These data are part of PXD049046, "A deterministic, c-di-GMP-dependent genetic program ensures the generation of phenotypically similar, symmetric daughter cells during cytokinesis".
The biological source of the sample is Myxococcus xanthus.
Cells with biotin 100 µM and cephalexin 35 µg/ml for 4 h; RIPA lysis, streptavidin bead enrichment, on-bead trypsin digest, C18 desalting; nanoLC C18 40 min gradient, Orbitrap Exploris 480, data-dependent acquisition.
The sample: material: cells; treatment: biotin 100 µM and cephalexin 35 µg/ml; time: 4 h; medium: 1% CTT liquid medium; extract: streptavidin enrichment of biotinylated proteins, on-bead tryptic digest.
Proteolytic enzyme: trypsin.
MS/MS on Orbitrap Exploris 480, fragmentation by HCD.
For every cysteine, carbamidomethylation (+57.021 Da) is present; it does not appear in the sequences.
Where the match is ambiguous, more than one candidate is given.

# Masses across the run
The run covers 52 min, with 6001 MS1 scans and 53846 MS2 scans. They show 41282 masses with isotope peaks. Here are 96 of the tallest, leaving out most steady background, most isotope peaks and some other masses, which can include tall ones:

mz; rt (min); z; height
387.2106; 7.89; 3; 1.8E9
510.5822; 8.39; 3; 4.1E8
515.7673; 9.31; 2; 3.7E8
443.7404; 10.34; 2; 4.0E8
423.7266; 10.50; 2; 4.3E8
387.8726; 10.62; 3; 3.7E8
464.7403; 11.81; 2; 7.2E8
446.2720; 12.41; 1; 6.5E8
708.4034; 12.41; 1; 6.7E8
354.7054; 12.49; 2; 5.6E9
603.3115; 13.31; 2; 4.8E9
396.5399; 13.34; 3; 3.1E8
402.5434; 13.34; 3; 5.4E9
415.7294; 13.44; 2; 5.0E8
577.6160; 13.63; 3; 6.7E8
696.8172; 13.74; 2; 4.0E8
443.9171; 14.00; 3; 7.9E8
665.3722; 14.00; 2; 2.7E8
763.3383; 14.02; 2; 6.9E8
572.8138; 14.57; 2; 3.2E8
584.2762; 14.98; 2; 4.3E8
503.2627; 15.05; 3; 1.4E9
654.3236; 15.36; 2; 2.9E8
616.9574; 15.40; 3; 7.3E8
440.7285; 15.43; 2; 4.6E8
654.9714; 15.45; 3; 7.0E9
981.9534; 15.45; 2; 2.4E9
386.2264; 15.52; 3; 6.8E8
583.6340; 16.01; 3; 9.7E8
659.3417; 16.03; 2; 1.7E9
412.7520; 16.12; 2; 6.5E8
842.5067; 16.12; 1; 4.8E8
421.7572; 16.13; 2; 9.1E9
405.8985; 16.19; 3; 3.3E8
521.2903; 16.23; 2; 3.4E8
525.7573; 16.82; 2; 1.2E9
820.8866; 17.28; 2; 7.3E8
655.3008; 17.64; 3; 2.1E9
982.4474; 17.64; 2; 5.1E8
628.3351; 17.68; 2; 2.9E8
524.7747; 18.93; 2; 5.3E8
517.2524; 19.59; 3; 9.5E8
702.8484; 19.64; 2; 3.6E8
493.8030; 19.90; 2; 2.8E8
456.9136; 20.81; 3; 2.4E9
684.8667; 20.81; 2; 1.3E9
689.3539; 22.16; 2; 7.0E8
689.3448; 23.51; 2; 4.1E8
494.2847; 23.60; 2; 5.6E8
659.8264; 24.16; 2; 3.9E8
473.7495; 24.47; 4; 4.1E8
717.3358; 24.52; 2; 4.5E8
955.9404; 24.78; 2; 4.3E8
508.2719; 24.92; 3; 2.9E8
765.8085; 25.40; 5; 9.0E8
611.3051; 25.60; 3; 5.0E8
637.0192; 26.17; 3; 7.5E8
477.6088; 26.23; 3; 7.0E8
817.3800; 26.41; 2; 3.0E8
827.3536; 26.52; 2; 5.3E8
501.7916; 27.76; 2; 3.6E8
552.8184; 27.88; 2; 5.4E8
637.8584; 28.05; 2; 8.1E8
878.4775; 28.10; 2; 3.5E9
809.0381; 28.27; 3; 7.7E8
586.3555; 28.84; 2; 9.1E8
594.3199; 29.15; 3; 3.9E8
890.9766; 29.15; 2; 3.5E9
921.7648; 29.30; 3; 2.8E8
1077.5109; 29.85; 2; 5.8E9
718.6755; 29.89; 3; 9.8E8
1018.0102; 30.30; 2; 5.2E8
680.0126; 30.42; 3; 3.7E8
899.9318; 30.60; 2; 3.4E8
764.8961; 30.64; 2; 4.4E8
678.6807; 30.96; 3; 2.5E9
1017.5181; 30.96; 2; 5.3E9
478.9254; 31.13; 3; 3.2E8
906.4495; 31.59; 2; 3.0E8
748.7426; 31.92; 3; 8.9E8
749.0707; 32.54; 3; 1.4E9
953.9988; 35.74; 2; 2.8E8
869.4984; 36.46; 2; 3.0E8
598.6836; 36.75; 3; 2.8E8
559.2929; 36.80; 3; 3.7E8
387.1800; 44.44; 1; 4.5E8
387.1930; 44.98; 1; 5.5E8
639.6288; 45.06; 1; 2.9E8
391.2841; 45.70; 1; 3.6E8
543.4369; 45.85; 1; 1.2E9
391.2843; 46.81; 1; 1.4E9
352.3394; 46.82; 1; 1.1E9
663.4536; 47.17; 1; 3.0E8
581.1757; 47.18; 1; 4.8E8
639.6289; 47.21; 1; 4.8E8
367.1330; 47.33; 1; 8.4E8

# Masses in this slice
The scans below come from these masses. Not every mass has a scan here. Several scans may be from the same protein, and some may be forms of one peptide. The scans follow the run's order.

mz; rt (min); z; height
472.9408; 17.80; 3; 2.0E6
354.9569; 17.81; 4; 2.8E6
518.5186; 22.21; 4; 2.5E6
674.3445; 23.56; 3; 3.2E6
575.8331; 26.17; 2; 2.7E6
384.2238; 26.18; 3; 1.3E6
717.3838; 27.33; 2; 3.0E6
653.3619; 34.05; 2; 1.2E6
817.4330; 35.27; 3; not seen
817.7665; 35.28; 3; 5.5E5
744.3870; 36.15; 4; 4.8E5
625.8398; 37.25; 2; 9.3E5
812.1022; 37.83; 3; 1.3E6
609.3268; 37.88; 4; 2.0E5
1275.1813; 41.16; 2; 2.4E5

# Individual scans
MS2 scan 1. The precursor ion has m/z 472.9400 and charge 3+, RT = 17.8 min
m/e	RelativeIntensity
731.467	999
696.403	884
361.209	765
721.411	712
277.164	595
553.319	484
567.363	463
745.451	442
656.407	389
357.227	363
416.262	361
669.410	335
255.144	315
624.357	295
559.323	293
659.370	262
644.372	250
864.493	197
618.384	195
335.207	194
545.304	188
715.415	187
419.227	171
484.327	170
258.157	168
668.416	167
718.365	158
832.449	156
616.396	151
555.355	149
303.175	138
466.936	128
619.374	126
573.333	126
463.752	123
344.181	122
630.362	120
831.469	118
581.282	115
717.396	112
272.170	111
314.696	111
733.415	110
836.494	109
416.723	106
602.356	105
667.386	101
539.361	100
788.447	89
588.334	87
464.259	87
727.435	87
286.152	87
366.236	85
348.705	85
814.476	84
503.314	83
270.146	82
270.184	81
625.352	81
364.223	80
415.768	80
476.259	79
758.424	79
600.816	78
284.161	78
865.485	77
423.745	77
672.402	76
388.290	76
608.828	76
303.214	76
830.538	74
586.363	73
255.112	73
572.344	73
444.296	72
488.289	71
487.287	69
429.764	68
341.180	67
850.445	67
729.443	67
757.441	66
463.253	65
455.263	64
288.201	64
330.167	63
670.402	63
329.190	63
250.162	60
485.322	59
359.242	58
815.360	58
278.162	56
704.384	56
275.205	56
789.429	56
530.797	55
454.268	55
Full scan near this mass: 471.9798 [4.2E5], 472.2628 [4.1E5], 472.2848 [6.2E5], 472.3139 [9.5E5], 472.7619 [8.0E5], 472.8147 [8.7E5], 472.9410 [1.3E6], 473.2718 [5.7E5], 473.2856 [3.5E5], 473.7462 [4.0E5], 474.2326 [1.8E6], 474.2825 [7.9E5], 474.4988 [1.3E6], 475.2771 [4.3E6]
Suggested sequence: SRLPLEPAHIQR (99%)
Protein: TIGR02270 family protein (MXAN_7137, Q1CWH3)
Assigned peaks:
277.164 → y(4) 2+
286.152 → y(2)-NH3
303.175 → y(2)
348.705 → b(6) 2+
357.227 → b(3)
361.209 → y(6) 2+
416.262 → y(3)
416.723 → y(7)-H2O 2+
423.745 → b(8)-H2O 2+
466.936 → p-H2O 3+
530.797 → y(9) 2+
553.319 → y(4)
567.363 → b(5)
624.357 → y(5)
696.403 → b(6)
704.384 → y(6)-NH3
721.411 → y(6)
832.449 → y(7)-H2O
836.494 → a(8)
850.445 → y(7)
864.493 → b(8)

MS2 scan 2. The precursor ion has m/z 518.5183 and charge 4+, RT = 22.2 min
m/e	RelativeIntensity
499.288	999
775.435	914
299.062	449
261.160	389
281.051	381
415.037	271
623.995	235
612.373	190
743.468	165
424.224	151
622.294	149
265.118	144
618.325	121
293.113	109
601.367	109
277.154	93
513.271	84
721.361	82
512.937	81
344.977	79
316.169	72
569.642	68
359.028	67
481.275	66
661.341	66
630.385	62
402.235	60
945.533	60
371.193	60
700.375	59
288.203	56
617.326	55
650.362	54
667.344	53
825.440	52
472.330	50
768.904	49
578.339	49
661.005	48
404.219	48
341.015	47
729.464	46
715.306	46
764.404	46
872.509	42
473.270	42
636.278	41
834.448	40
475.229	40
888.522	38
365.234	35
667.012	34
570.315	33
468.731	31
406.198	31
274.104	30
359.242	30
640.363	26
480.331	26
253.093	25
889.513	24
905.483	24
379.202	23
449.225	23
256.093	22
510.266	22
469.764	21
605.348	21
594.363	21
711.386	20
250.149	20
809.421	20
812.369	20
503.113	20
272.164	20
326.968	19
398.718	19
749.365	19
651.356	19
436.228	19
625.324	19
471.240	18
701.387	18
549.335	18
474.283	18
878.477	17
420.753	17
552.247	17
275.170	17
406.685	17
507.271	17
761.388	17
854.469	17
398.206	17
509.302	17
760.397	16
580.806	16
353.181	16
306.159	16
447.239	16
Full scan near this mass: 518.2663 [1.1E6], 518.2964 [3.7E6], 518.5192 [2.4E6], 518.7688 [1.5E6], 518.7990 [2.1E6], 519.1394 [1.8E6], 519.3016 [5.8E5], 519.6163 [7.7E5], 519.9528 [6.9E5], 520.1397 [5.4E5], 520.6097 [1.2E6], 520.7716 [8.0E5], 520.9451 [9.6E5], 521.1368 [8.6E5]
Suggested sequence: AEYGLHDEPISEKEILAR selected as M+1 (45%); else AEYGLHDEPISEKELLAR selected as M+1 (45%)
Protein: Phosphoribosylaminoimidazole-succinocarboxamide synthase (purC, A0AAE6KRL5)
Assigned peaks, taking the likeliest candidate:
359.242 → y(3)
365.234 → y(6) 2+
420.753 → y(7)-H2O 2+
472.330 → y(4)
473.270 → y(8) 2+
512.937 → y(13) 3+
513.271 → y(13) 3+ iso1
569.642 → y(15) 3+
578.339 → y(10) 2+
601.367 → y(5)
623.995 → y(16) 3+
667.012 → y(17) 3+
667.344 → y(17) 3+ iso1
700.375 → y(12) 2+
729.464 → y(6)
760.397 → y(13)-NH3 2+
768.904 → y(13) 2+
825.440 → y(14) 2+
945.533 → y(8)

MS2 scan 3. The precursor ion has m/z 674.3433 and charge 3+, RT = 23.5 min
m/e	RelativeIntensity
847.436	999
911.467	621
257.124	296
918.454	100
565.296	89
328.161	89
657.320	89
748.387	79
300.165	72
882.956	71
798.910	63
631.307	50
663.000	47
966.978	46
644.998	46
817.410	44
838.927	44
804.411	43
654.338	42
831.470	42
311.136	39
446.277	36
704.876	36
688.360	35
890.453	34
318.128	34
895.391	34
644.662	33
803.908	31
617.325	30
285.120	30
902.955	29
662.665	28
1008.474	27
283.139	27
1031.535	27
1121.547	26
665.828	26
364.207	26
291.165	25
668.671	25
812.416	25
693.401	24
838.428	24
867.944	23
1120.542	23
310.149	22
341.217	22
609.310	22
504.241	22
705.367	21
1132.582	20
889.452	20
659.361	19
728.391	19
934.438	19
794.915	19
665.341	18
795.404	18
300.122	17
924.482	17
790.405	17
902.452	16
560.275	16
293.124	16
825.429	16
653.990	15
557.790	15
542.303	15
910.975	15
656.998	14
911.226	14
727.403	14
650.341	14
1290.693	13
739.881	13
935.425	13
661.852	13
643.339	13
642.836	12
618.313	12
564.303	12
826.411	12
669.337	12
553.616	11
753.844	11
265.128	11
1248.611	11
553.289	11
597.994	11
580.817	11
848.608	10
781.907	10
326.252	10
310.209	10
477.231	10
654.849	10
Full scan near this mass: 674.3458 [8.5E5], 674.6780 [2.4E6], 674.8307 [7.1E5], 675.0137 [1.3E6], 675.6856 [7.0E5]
Suggested sequence: AQGAPTSTFNRPFAEALRS (99%)
Protein: TIGR02270 family protein (MXAN_7137, Q1CWH3)
Assigned peaks:
257.124 → b(3)
300.165 → a(4)
310.149 → b(4)-H2O
311.136 → b(4)-NH3
328.161 → b(4)
446.277 → y(4)
580.817 → y(10) 2+
668.671 → p-NH3 3+
704.876 → y(12) 2+
739.881 → y(13)-NH3 2+
748.387 → y(13) 2+
798.910 → y(14) 2+
838.428 → y(15)-H2O 2+
838.927 → y(15)-NH3 2+
847.436 → y(15) 2+
882.956 → y(16) 2+
902.955 → y(17)-NH3 2+
911.467 → y(17) 2+
966.978 → y(18)-NH3 2+
Probably co-isolated: TDTLTEAIEEAR (2+, m/z 674.83): b(3) 318.128, y(4) 504.241, y(5) 617.325, y(6) 688.360, y(7) 817.410, y(8) 918.454, y(9) 1031.535, y(10) 1132.582

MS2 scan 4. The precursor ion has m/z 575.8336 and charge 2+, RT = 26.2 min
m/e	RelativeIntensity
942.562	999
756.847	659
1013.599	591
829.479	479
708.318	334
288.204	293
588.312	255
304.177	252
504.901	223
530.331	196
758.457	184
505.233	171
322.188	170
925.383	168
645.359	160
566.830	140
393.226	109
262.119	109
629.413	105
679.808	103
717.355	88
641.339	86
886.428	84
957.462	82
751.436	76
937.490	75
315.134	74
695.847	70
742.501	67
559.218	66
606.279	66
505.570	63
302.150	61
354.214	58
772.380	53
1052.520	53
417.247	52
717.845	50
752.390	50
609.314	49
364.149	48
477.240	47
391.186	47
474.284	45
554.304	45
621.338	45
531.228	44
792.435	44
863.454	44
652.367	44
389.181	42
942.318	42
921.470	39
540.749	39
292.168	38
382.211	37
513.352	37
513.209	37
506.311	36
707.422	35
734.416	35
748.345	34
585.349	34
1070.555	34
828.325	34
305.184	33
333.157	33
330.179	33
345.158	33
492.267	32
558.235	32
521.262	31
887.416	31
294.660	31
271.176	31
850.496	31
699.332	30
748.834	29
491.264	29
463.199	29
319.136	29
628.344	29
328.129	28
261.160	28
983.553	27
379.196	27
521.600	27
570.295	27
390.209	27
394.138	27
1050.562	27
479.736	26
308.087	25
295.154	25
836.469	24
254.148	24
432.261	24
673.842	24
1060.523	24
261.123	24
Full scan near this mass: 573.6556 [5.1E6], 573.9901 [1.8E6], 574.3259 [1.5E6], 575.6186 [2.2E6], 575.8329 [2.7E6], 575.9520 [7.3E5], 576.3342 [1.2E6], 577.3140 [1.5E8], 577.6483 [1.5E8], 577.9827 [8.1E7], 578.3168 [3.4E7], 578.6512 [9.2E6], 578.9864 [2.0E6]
Suggested sequence: HALALDLELR (99%)
Protein: TIGR02270 family protein (MXAN_7137, Q1CWH3)
Assigned peaks:
271.176 → y(2)-NH3
288.204 → y(2)
304.177 → b(3)-H2O
322.188 → b(3)
393.226 → b(4)
417.247 → y(3)
506.311 → b(5)
530.331 → y(4)
566.830 → p-H2O 2+
621.338 → b(6)
645.359 → y(5)
734.416 → b(7)
829.479 → y(7)
942.562 → y(8)
1013.599 → y(9)

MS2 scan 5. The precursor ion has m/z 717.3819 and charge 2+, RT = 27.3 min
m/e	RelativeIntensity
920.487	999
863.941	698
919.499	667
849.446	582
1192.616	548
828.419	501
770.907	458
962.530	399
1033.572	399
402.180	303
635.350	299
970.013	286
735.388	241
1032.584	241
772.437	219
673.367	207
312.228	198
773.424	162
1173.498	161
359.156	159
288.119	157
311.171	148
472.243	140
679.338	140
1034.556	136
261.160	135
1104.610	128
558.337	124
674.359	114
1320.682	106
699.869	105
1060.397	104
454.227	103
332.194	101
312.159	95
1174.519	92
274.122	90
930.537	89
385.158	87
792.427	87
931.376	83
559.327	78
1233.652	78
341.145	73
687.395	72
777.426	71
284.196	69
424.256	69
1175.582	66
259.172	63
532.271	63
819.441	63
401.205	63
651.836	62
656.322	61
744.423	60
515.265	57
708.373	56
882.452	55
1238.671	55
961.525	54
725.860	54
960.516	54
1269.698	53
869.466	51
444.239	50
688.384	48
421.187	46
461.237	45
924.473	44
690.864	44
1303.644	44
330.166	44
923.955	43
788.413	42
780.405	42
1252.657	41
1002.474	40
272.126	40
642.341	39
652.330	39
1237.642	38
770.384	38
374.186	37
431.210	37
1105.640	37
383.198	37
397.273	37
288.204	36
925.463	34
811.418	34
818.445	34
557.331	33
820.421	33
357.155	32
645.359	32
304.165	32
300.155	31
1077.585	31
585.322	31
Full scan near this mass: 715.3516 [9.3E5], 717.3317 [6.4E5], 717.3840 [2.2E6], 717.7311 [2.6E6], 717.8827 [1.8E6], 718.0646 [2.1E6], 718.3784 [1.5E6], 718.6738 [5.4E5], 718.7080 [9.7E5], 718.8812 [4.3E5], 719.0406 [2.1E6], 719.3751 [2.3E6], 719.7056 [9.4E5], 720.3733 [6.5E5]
Suggested sequence: ISEAALGLFAEGQK (99%)
Protein: Phosphoribosylaminoimidazole-succinocarboxamide synthase (purC, A0AAE6KRL5)
Assigned peaks:
272.126 → internal EAA
284.196 → internal LGL
288.119 → internal SEA
312.159 → b(3)-H2O
330.166 → b(3)
332.194 → y(3)
359.156 → internal SEAA
383.198 → b(4)-H2O
401.205 → b(4)
454.227 → b(5)-H2O
461.237 → y(4)
472.243 → b(5)
532.271 → y(5)
557.331 → a(6)
585.322 → b(6)
642.341 → b(7)
651.836 → y(13)-H2O 2+
652.330 → y(13)-NH3 2+
679.338 → y(6)
708.373 → p-H2O 2+
792.427 → y(7)
849.446 → y(8)
962.530 → y(9)
1033.572 → y(10)
1104.610 → y(11)
1233.652 → y(12)
1303.644 → y(13)-NH3
1320.682 → y(13)

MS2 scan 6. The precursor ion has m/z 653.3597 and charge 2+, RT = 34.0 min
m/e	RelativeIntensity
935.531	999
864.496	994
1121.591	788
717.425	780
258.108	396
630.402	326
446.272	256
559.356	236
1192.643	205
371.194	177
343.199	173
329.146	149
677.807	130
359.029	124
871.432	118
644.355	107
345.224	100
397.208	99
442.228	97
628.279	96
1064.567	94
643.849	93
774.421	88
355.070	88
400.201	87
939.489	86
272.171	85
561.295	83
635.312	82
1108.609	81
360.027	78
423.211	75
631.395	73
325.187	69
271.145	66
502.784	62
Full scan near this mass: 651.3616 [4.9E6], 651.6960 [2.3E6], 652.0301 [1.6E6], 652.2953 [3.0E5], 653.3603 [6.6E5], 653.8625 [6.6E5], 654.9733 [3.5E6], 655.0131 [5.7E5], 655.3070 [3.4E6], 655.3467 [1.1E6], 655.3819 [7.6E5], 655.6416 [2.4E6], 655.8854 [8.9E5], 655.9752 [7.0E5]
Suggested sequence: LAGEAFSAITGLR (99%)
Protein: TIGR02270 family protein (MXAN_7137, Q1CWH3)
Assigned peaks:
258.108 → internal AGE
329.146 → internal AGEA
343.199 → a(4)
345.224 → y(3)
371.194 → b(4)
442.228 → b(5)
446.272 → y(4)
559.356 → y(5)
561.295 → y(11) 2+
630.402 → y(6)
644.355 → p-H2O 2+
717.425 → y(7)
864.496 → y(8)
935.531 → y(9)
1064.567 → y(10)
1121.591 → y(11)
1192.643 → y(12)

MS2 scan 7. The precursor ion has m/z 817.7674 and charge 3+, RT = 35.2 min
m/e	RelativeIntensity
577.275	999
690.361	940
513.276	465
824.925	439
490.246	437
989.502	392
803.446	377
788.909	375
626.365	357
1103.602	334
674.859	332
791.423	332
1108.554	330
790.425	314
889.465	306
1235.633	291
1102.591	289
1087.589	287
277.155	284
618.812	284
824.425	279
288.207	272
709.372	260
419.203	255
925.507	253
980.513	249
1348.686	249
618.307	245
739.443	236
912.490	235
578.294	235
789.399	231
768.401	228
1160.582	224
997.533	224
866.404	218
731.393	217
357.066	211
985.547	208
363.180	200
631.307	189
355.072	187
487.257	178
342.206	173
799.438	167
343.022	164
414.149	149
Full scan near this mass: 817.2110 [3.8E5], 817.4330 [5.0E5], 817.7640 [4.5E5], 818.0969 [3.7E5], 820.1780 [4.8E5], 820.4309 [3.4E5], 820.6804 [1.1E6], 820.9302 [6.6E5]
Suggested sequence: YLSGQPHQPQVLLDALISAPM[+15.9949]R selected as M+1 (85%)
Protein: TIGR02270 family protein (MXAN_7137, Q1CWH3)
Assigned peaks:
277.155 → b(2)
363.180 → internal QPH
419.203 → y(3)
490.246 → y(4)
513.276 → y(5)-CH4SO
577.275 → y(5)
618.307 → b(11) 2+
618.812 → b(11) 2+ iso1
626.365 → y(6)-CH4SO
674.859 → b(12) 2+
690.361 → y(6)
731.393 → b(13) 2+
739.443 → y(7)-CH4SO
788.909 → b(14) 2+
803.446 → y(7)
824.425 → b(15) 2+
824.925 → b(15) 2+ iso1
925.507 → y(9)-CH4SO
989.502 → y(9)
1087.589 → y(20) 2+
1102.591 → y(10)
1103.602 → y(10) iso1
1235.633 → b(11)
1348.686 → b(12)

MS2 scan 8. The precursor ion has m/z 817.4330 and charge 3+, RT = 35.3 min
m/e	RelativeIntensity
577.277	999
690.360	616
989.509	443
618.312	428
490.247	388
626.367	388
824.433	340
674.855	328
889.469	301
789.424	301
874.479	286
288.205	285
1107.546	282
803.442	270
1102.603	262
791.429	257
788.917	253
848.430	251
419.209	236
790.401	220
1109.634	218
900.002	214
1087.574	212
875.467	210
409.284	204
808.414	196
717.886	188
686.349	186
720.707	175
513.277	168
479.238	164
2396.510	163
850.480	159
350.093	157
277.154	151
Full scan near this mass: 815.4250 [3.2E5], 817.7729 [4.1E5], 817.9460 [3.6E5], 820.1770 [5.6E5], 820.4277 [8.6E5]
Suggested sequence: YLSGQPHQPQVLLDALISAPM[+15.9949]R (90%)
Protein: TIGR02270 family protein (MXAN_7137, Q1CWH3)
Assigned peaks:
277.154 → b(2)
419.209 → y(3)
490.247 → y(4)
513.277 → y(5)-CH4SO
577.277 → y(5)
618.312 → b(11) 2+
626.367 → y(6)-CH4SO
674.855 → b(12) 2+
690.360 → y(6)
788.917 → b(14) 2+
789.424 → b(14) 2+ iso1
803.442 → y(7)
824.433 → b(15) 2+
874.479 → y(8)
989.509 → y(9)
1087.574 → y(20) 2+
1102.603 → y(10)

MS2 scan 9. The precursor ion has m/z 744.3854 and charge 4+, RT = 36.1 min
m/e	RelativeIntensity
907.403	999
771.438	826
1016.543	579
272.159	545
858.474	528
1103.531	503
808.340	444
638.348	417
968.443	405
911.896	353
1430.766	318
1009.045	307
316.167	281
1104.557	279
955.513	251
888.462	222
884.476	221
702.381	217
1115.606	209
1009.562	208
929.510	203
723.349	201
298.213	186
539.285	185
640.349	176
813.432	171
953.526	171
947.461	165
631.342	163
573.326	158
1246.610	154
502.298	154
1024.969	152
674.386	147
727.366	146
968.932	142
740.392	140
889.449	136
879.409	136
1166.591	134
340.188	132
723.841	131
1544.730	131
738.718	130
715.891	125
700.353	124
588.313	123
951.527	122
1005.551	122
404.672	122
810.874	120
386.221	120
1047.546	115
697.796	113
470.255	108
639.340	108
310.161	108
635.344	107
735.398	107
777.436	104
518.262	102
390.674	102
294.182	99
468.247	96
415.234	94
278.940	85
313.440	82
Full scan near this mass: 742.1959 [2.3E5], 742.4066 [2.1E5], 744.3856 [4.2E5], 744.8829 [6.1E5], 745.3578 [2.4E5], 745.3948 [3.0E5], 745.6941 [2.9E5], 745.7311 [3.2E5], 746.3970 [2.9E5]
Suggested sequence: HHAEEGFVPLEQAVPFAVSASPTALVDR (90%)
Protein: Cytokinin riboside 5'-monophosphate phosphoribohydrolase (MXAN_4631, Q1D3H6)
Assigned peaks:
316.167 → internal PFA
340.188 → internal PLE
386.221 → y(7) 2+
404.672 → b(7) 2+
415.234 → internal AVPF
468.247 → internal PLEQ
502.298 → y(4)
539.285 → internal PLEQA
573.326 → y(5)
638.348 → internal PLEQAV
674.386 → y(6)
715.891 → y(14) 2+
723.349 → b(13) 2+
771.438 → y(7)
808.340 → b(7)
858.474 → y(8)
879.409 → a(8)
907.403 → b(8)
929.510 → y(9)
1016.543 → y(10)
1115.606 → y(11)
1430.766 → y(14)
1544.730 → b(14)

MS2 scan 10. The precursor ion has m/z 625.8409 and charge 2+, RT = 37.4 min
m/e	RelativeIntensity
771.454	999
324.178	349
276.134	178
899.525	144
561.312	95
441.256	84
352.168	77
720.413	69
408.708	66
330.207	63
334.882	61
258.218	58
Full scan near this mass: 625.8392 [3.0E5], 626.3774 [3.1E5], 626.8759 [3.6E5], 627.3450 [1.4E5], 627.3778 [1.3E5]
Suggested sequence: GFFQPLLAMAR (90%)
Protein: Cytokinin riboside 5'-monophosphate phosphoribohydrolase (MXAN_4631, Q1D3H6)
Assigned peaks:
276.134 → internal FQ
352.168 → b(3)
561.312 → y(5)
771.454 → y(7)
899.525 → y(8)

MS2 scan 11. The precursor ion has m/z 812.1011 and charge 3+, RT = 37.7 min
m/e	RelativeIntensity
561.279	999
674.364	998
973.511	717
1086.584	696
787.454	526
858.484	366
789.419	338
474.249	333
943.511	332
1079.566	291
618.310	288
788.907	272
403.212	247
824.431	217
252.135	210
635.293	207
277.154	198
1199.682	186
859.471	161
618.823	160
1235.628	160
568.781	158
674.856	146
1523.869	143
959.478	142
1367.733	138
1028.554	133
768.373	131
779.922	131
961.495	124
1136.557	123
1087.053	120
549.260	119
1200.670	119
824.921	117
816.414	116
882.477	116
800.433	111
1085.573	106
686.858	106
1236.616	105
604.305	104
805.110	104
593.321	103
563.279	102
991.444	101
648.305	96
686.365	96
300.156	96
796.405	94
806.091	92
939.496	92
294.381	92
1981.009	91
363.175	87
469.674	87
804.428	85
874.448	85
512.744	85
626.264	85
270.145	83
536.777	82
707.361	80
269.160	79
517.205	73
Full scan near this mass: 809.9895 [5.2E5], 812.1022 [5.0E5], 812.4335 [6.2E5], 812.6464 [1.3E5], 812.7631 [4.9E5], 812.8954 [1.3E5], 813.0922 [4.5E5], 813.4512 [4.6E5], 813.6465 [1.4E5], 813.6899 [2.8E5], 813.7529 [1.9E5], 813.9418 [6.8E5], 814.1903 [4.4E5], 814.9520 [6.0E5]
Relative to scan 8, this peptide measures about 16.00 Da lighter. The peaks in common include that scan's b(2), b(11) 2+, b(12) 2+, b(14) 2+ and b(15) 2+. Shifted by that mass: scan 8's y(3) to 403.212, y(4) to 474.249, y(5) to 561.279, y(6) to 674.364, y(7) to 787.454.
Suggested sequence: YLSGQPHQPQVLLDALISAPMR (99%)
Protein: TIGR02270 family protein (MXAN_7137, Q1CWH3)
Assigned peaks:
277.154 → b(2)
300.156 → internal LDA
363.175 → internal QPH
403.212 → y(3)
474.249 → y(4)
549.260 → b(5)
561.279 → y(5)
568.781 → b(10) 2+
618.310 → b(11) 2+
674.364 → y(6)
674.856 → b(12) 2+
787.454 → y(7)
788.907 → b(14) 2+
806.091 → p-H2O 3+
824.431 → b(15) 2+
858.484 → y(8)
943.511 → y(17) 2+
973.511 → y(9)
991.444 → b(9)-NH3
1079.566 → y(20) 2+
1086.584 → y(10)
1136.557 → b(10)
1199.682 → y(11)
1235.628 → b(11)
1523.869 → y(14)

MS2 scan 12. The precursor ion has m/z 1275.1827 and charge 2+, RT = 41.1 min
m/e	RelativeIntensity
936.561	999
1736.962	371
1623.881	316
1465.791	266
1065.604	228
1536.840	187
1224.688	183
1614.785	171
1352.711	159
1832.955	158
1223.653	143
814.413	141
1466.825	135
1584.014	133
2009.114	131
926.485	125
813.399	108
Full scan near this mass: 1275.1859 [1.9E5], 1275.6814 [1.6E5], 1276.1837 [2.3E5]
Suggested sequence: GAAPSGTTAVLSALESAEPPALAALQR (90%)
Protein: TIGR02270 family protein (MXAN_7137, Q1CWH3)
Assigned peaks:
813.399 → b(10)
926.485 → b(11)
936.561 → y(9)
1065.604 → y(10)
1223.653 → y(12)
1352.711 → y(13)
1465.791 → y(14)
1536.840 → y(15)
1623.881 → y(16)
1736.962 → y(17)

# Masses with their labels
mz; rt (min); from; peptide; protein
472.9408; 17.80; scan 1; SRLPLEPAHIQR; TIGR02270 family protein (Q1CWH3)
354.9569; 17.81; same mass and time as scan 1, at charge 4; SRLPLEPAHIQR; TIGR02270 family protein (Q1CWH3)
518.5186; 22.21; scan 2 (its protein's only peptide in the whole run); AEYGLHDEPISEKEILAR selected as M+1 (I or L uncertain); purC (rests on one peptide)
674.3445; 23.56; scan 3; AQGAPTSTFNRPFAEALRS; TIGR02270 family protein (Q1CWH3)
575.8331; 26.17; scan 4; HALALDLELR; TIGR02270 family protein (Q1CWH3)
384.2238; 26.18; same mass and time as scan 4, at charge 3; HALALDLELR; TIGR02270 family protein (Q1CWH3)
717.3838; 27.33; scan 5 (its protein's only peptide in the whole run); ISEAALGLFAEGQK; purC (rests on one peptide)
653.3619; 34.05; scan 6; LAGEAFSAITGLR; TIGR02270 family protein (Q1CWH3)
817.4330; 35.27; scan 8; YLSGQPHQPQVLLDALISAPM[+15.9949]R; TIGR02270 family protein (Q1CWH3)
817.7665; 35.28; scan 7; YLSGQPHQPQVLLDALISAPM[+15.9949]R selected as M+1; TIGR02270 family protein (Q1CWH3)
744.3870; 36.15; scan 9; HHAEEGFVPLEQAVPFAVSASPTALVDR; Cytokinin riboside 5'-monophosphate phosphoribohydrolase (Q1D3H6)
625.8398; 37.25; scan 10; GFFQPLLAMAR; Cytokinin riboside 5'-monophosphate phosphoribohydrolase (Q1D3H6)
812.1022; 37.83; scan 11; YLSGQPHQPQVLLDALISAPMR; TIGR02270 family protein (Q1CWH3)
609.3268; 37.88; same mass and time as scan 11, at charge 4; YLSGQPHQPQVLLDALISAPMR; TIGR02270 family protein (Q1CWH3)
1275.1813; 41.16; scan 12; GAAPSGTTAVLSALESAEPPALAALQR; TIGR02270 family protein (Q1CWH3)

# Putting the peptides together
- Scans 1, 3, 4, 6, 7, 8, 11 and 12: 6 peptides of TIGR02270 family protein (MXAN_7137, Q1CWH3). These scans cover residues 91-117, 185-196, 296-308, 370-391, 394-403 and 426-444 of its 444 residues.
- Scans 2 and 5: 2 peptides of Phosphoribosylaminoimidazole-succinocarboxamide synthase (purC, A0AAE6KRL5). These scans cover residues 152-169 and 180-193 of its 319 residues.
- Scans 9 and 10: 2 peptides of Cytokinin riboside 5'-monophosphate phosphoribohydrolase (MXAN_4631, Q1D3H6). These scans cover residues 139-177 of its 197 residues.